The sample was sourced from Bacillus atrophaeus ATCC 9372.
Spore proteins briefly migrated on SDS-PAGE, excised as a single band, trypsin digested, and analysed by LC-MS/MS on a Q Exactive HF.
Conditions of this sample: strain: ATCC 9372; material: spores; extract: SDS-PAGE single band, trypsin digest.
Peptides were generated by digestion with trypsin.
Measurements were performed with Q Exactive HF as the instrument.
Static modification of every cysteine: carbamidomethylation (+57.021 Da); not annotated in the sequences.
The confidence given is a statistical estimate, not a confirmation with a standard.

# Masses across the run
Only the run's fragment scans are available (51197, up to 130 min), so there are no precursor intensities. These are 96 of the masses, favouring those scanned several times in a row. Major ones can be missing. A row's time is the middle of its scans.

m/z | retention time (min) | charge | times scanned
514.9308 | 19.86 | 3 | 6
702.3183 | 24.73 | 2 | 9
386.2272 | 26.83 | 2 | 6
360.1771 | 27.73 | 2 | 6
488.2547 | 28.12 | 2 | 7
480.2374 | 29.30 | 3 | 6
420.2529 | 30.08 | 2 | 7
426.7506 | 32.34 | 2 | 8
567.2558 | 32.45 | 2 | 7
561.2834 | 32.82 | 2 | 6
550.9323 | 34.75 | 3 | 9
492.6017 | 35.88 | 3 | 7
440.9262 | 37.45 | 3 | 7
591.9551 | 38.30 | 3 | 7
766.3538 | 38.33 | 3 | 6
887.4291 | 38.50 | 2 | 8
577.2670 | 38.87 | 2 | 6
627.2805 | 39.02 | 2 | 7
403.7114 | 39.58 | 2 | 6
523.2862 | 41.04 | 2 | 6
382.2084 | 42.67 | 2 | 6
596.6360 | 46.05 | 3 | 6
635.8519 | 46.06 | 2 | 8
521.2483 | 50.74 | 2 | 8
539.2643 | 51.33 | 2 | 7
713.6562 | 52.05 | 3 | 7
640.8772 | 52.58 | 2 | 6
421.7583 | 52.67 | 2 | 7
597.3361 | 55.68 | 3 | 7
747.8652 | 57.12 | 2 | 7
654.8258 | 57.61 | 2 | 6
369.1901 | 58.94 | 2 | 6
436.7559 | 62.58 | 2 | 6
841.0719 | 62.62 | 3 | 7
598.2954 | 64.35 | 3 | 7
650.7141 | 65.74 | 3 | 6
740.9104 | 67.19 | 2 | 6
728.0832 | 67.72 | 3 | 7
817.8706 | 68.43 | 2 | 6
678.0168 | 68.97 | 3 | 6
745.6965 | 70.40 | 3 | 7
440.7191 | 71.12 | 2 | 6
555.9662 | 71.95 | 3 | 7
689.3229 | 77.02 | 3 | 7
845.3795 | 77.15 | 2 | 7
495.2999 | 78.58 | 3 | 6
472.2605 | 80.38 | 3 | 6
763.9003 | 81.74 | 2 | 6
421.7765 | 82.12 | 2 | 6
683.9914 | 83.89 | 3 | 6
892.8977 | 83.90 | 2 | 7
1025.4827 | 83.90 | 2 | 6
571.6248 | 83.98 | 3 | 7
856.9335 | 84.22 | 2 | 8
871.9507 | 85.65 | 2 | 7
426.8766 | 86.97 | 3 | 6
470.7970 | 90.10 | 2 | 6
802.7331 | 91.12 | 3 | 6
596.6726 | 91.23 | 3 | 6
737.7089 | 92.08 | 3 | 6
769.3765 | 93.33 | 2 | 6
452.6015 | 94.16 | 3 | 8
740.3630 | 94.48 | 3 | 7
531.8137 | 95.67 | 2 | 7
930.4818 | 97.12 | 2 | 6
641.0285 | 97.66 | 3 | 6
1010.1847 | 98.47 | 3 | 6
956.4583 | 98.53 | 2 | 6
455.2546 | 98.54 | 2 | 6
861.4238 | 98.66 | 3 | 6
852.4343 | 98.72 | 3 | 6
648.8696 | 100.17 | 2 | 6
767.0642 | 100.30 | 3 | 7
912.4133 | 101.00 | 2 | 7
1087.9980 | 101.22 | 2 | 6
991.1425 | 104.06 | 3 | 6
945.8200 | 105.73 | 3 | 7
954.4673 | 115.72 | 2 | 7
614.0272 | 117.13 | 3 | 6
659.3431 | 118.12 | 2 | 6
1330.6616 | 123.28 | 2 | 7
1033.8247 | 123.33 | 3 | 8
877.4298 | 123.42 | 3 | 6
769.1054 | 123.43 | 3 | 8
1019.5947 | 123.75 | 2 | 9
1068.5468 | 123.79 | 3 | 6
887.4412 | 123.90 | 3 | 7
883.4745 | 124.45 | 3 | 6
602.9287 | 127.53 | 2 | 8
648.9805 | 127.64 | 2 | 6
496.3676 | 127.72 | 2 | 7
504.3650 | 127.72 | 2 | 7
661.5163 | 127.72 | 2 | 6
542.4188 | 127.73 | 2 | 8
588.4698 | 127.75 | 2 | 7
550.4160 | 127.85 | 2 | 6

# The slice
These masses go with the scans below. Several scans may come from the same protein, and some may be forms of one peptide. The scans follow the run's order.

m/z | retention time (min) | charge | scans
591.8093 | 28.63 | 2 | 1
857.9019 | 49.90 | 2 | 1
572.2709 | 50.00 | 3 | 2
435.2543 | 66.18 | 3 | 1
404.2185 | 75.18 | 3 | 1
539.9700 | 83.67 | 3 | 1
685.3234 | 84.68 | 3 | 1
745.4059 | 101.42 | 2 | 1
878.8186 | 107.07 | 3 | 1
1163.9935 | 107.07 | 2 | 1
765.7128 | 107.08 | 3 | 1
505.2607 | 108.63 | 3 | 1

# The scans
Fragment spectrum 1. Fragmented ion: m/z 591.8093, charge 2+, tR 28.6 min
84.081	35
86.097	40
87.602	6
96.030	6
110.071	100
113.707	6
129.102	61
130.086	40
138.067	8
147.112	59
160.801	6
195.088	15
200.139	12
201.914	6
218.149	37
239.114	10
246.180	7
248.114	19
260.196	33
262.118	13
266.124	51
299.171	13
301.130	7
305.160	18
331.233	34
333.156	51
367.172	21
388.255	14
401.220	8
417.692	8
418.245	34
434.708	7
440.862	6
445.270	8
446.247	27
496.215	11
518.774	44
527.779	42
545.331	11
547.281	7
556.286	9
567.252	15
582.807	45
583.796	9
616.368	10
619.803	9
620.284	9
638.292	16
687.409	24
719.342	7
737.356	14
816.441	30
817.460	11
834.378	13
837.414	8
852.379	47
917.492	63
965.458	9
Possible sequences:
* AGHTEAAVDLAK [0.99]
Identified fragments: imm(K-NH3) (84.08), imm(L/I) (86.10), imm(H) (110.07), y1-H2O (129.10), y1-NH3 (130.09), y1 (147.11), internal GH (195.09), y2-H2O (200.14), y2 (218.15), internal HT (239.11), b3-H2O (248.11), b3 (266.12), y3 (331.23), b4 (367.17), b9-H2O 2+ (417.69), b5 (496.22), y10-H2O 2+ (518.77), y10 2+ (527.78), y5 (545.33), y11-H2O 2+ (547.28), y11 2+ (556.29), b6 (567.25), precursor-H2O 2+ (582.81), y6 (616.37), b7-H2O (620.28), b7 (638.29), y7 (687.41), b8-H2O (719.34), b8 (737.36), y8 (816.44), b9-H2O (834.38), b9 (852.38), y9 (917.49), b10 (965.46)

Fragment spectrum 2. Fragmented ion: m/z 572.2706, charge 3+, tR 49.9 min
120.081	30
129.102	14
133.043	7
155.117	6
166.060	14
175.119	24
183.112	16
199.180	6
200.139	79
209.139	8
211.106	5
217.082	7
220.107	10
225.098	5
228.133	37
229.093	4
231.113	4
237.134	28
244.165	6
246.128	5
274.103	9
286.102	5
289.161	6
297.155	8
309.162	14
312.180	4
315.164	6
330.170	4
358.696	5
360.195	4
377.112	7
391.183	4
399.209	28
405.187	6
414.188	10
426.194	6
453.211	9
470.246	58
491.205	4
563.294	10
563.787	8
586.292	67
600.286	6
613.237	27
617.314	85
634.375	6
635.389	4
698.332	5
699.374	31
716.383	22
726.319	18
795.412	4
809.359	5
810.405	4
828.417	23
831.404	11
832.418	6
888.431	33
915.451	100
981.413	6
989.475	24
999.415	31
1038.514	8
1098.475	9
Possible sequences:
* VHSECLTGDVFASHR [0.99]
Identified fragments: imm(F) (120.08), imm(C(cam)) (133.04), y1 (175.12), a2 (209.14), internal SE (217.08), internal HS (225.10), b2 (237.13), internal TGD (274.10), y5 2+ (309.16), y2 (312.18), y6 2+ (358.70), internal SEC (377.11), y3 (399.21), b7-H2O 2+ (405.19), b7 2+ (414.19), b4 (453.21), y4 (470.25), b9-H2O 2+ (491.21), y5-NH3 (600.29), b5 (613.24), y5 (617.31), a6 (698.33), y6 (716.38), b6 (726.32), b7-H2O (809.36), y7 (831.40), y8 (888.43), b9-H2O (981.41), y9 (989.48), b9 (999.42), b10 (1098.48)
Probable co-eluting peptide: NLSELPENAR (2+, m/z 571.79): b2 (228.13), b3 (315.16), y5 (586.29), y6 (699.37), y7 (828.42), y8 (915.45)

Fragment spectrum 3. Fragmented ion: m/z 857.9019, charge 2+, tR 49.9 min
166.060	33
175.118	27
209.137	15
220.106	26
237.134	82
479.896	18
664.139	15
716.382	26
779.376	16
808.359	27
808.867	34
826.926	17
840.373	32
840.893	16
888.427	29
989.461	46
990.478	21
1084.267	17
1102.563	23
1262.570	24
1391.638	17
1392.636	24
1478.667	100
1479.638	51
Same neutral mass as scan 2, in a different charge state and at about the same time. Shared peaks include scan 2's b2, y1, y6, y8 and y9.
Possible sequences:
* VHSECLTGDVFASHR [0.99]
Identified fragments: y1 (175.12), a2 (209.14), b2 (237.13), y6 (716.38), y14 2+ (808.36), y14 2+ M+1 (808.87), y8 (888.43), y9 (989.46), y10 (1102.56), y11 (1262.57), y12 (1391.64), y12 M+1 (1392.64), y13 (1478.67)

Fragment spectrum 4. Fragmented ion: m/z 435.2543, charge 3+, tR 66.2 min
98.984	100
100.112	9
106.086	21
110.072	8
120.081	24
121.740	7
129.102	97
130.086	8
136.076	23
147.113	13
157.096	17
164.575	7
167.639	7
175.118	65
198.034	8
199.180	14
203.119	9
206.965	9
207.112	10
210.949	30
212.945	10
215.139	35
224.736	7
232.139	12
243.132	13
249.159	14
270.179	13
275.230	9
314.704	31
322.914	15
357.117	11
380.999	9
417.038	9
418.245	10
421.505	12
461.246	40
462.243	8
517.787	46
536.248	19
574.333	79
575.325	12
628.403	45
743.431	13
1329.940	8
Possible sequences:
* GVLLYLRQEGR [0.99]
Identified fragments: a2 (129.10), imm(Y) (136.08), b2 (157.10), y1 (175.12), y2 (232.14), b3 (270.18), y7 2+ (461.25), y8 2+ (517.79), y9 2+ (574.33)

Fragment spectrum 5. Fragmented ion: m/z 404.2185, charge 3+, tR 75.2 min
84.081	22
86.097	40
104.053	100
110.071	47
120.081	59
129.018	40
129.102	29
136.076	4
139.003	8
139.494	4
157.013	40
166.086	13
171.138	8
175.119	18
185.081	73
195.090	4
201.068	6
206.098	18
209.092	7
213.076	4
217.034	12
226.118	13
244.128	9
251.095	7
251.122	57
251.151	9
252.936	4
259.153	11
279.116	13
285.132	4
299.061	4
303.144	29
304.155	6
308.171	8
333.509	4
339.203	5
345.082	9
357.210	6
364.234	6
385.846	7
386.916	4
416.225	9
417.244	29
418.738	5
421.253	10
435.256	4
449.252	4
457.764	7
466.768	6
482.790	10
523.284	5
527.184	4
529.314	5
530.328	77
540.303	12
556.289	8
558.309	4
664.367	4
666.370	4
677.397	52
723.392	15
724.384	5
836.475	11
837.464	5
Possible sequences:
* MDKLGHLLHF [0.99]
Identified fragments: imm(K-NH3) (84.08), imm(L/I) (86.10), imm(M) (104.05), imm(H) (110.07), imm(F) (120.08), y1 (166.09), y2-H2O (285.13), y2 (303.14), internal LGH (308.17), internal DKL (357.21), internal HLL (364.23), y3 (416.23), y7 2+ (418.74), internal LGHL (421.25), y8 2+ (482.79), b9 2+ (523.28), y4 (529.31), y9 2+ (540.30), y5 (666.37), y6 (723.39), y7 (836.48)

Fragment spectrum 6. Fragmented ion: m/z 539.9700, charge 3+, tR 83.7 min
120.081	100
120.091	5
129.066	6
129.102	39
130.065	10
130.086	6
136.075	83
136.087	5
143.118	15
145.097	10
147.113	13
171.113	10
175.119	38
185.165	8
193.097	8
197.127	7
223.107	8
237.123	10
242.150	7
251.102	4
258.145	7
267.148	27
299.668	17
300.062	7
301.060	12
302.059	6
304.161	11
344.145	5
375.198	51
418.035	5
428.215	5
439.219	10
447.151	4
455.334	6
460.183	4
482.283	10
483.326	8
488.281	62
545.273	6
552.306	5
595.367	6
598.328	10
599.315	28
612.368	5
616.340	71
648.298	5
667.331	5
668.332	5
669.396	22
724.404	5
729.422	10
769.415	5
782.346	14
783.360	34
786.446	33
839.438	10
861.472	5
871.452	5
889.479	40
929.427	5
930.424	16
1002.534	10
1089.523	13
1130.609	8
Possible sequences:
* KIAGLEGYGLQIAER [0.99]
Identified fragments: internal AG (129.07), imm(Y) (136.08), internal GL-CO (143.12), internal GL (171.11), y1 (175.12), internal LQ (242.15), y5-H2O 2+ (299.67), y2 (304.16), y3 (375.20), a5 (455.33), b5 (483.33), y4 (488.28), y5-H2O (598.33), y5-NH3 (599.32), b6 (612.37), y5 (616.34), b7 (669.40), y6 (729.42), y7-NH3 (769.42), y7 (786.45), b9 (889.48), b11 (1130.61)

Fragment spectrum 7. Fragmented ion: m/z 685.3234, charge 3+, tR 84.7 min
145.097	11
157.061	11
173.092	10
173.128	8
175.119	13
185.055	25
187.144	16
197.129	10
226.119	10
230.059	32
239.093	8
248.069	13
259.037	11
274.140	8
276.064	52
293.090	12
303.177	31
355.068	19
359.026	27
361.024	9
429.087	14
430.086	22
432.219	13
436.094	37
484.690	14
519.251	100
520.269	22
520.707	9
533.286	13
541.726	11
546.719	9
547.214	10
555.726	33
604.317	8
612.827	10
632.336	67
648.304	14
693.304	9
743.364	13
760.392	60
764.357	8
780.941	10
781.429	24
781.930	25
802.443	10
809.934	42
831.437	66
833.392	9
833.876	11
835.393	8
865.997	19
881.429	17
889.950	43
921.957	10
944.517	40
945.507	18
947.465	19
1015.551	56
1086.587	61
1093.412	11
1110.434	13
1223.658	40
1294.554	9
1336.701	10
Possible sequences:
* CDCGPQLHAALAQISEAGR [0.99]
Identified fragments: y1 (175.12), internal PQ (226.12), a2 (248.07), b2 (276.06), y3 (303.18), y4 (432.22), b3 (436.09), b8 2+ (484.69), y5 (519.25), b10-H2O 2+ (546.72), b10-NH3 2+ (547.21), b10 2+ (555.73), y6 (632.34), y7-NH3 (743.36), y7 (760.39), y15 2+ (781.43), y15 2+ M+1 (781.93), y16 2+ (809.93), y8 (831.44), y17-NH3 2+ (881.43), y17 2+ (889.95), y9 (944.52), y18 2+ (947.47), y10 (1015.55), y11 (1086.59), b10-NH3 (1093.41), b10 (1110.43), y12 (1223.66), b12 (1294.55)

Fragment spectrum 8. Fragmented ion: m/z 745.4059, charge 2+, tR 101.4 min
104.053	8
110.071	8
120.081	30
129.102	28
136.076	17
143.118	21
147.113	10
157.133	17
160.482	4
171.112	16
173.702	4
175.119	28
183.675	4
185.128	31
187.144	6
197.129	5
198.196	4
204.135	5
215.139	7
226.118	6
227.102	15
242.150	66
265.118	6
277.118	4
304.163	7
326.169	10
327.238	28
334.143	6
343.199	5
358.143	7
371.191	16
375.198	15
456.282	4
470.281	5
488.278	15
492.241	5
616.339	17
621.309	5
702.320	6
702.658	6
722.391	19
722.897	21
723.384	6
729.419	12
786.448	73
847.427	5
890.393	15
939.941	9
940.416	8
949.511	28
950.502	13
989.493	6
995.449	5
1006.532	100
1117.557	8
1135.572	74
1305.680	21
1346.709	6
Relative to scan 6, this peptide measures about 128.09 Da lighter. Recurring here: scan 6's y1, y2, y3, y4, y5, y6 and y7.
Possible sequences:
* IAGLEGYGLQIAER [0.99]
Identified fragments: imm(Y) (136.08), internal GL-CO (143.12), a2 (157.13), internal GL (171.11), y1 (175.12), b2 (185.13), b3 (242.15), y2 (304.16), internal AGLE (371.19), y3 (375.20), y4 (488.28), y5 (616.34), y6 (729.42), y7 (786.45), y8 (949.51), y9 (1006.53), y10-H2O (1117.56), y10 (1135.57), y12 (1305.68)

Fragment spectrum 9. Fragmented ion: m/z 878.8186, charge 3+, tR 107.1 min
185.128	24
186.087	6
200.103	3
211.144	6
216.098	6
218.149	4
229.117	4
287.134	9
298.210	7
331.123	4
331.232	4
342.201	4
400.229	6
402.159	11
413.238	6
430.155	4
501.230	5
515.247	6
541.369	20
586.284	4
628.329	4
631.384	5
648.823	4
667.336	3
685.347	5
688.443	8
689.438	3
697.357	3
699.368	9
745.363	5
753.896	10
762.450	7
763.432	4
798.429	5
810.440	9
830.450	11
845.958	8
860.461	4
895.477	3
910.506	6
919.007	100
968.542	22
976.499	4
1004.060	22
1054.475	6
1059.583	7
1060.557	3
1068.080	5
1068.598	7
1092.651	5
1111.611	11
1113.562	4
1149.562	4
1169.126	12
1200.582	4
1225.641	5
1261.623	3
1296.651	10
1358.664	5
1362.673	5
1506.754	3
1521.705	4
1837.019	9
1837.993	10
Possible sequences:
* ALLDSQAVPTDFQRPGHIFPLIAK [0.99]
Identified fragments: b2 (185.13), internal QA (200.10), internal PL (211.14), internal SQ (216.10), y2 (218.15), internal LD (229.12), internal SQA (287.13), b3 (298.21), internal DSQ (331.12), y3 (331.23), internal LLD (342.20), internal DSQA (402.16), b4 (413.24), y5 (541.37), b6 (628.33), y6 (688.44), b7 (699.37), internal PTDFQR (745.36), y13 2+ (762.45), b8 (798.43), b9 (895.48), y16-NH3 2+ (910.51), y16 2+ (919.01), y17 2+ (968.54), y18 2+ (1004.06), y19-NH3 2+ (1059.58), y19 2+ (1068.08), y10 (1092.65), y20 2+ (1111.61), y21 2+ (1169.13), y22 2+ (1225.64), y16 (1837.02)

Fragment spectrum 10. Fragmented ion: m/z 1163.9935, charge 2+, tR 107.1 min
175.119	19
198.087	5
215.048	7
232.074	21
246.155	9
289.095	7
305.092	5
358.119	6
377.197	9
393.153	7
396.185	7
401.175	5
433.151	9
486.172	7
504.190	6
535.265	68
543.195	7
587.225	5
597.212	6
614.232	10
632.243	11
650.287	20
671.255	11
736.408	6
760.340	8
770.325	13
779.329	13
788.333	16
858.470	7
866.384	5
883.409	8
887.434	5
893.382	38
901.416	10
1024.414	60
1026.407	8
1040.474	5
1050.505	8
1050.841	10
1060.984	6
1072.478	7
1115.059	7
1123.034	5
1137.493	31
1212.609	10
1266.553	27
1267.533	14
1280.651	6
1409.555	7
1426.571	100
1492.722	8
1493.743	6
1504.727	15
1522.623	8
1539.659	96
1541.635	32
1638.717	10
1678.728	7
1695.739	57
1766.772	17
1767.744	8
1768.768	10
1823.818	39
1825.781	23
Possible sequences:
* ACGSQGAGVICEIMNEDGTMAR [0.99]
Identified fragments: y1 (175.12), b2 (232.07), y2 (246.16), b3 (289.10), internal CGS (305.09), b4-H2O (358.12), y3 (377.20), internal CGSQ (433.15), b5-H2O (486.17), b5 (504.19), y5 (535.27), b6-H2O (543.20), b7-H2O (614.23), b7 (632.24), y6 (650.29), b8-H2O (671.26), a9 (760.34), y13 2+ (770.33), y7 (779.33), b9 (788.33), b10-H2O (883.41), y8 (893.38), b10 (901.42), y9 (1024.41), y10 (1137.49), y11 (1266.55), y12-NH3 (1409.56), y12 (1426.57), y13-NH3 (1522.62), y13 (1539.66), y14 (1638.72), y15-NH3 (1678.73), y15 (1695.74), y16 (1766.77), y17 (1823.82)

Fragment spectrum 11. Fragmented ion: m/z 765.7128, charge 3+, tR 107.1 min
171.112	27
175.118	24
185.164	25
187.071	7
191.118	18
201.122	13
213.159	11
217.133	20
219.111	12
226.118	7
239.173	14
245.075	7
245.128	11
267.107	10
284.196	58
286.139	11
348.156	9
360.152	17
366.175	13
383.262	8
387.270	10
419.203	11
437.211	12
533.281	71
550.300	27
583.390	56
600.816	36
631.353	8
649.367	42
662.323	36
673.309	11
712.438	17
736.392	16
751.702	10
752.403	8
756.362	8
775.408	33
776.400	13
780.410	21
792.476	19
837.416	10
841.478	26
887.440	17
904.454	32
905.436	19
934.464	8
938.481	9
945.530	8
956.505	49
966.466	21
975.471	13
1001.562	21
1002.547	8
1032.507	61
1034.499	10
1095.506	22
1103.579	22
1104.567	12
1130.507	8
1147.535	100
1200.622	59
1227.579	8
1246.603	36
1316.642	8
Possible sequences:
* EHVALVMGEEPFDEEPVLVR [0.99]
Identified fragments: y1 (175.12), b4 2+ (219.11), b2 (267.11), internal VAL (284.20), internal PFD (360.15), b3 (366.18), internal VALV (383.26), y3 (387.27), b4-H2O (419.20), b4 (437.21), b5 (550.30), y5 (583.39), y10 2+ (600.82), b6-H2O (631.35), b6 (649.37), y6 (712.44), b7 (780.41), b8 (837.42), y7 (841.48), y8-H2O (938.48), y8 (956.51), b9 (966.47), b10 (1095.51), y9 (1103.58), y10 (1200.62)

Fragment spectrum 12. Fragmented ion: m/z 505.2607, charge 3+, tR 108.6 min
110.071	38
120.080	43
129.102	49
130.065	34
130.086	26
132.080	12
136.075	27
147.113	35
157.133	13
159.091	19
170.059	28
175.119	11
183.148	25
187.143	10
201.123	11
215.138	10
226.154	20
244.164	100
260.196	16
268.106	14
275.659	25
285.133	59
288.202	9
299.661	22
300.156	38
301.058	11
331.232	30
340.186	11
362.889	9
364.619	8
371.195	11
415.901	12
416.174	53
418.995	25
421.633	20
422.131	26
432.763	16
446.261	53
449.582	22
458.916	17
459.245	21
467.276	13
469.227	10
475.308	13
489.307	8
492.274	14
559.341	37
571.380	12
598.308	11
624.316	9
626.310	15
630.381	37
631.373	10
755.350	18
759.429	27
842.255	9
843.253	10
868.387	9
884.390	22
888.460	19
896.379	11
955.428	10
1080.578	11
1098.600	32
Possible sequences:
* MFHPIEEALDALK [0.99]
Identified fragments: imm(H) (110.07), imm(F) (120.08), y1-H2O (129.10), y1-NH3 (130.09), y1 (147.11), y2 (260.20), internal ALD (300.16), y3 (331.23), internal PIE (340.19), b3 (416.17), y4 (446.26), internal PIEE (469.23), y9-H2O 2+ (492.27), y5 (559.34), b5 (626.31), y6 (630.38), b6 (755.35), y7 (759.43), b7 (884.39), y8 (888.46), b8 (955.43), y10-H2O (1080.58), y10 (1098.60)

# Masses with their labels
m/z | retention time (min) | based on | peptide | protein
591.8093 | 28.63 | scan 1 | AGHTEAAVDLAK | ribBA
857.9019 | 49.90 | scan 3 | VHSECLTGDVFASHR | ribBA
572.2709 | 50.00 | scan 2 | VHSECLTGDVFASHR | ribBA
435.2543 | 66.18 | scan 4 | GVLLYLRQEGR | ribBA
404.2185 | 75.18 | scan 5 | MDKLGHLLHF | ribBA
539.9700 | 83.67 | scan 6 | KIAGLEGYGLQIAER | ribBA
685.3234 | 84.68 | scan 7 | CDCGPQLHAALAQISEAGR | ribBA
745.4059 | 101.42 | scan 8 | IAGLEGYGLQIAER | ribBA
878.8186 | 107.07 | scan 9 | ALLDSQAVPTDFQRPGHIFPLIAK | ribBA
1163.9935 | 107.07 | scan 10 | ACGSQGAGVICEIMNEDGTMAR | ribBA
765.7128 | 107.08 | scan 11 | EHVALVMGEEPFDEEPVLVR | ribBA
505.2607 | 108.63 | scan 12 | MFHPIEEALDALK | ribBA

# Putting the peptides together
- Scans 1, 2, 3, 4, 5, 6, 7, 8, 9, 10, 11 and 12: 11 peptides of Riboflavin biosynthesis protein RibBA (ribBA, A0ABM5LY42). These scans cover residues 1-13, 108-131, 139-172, 232-296, 356-370 and 389-398 of its 398 residues.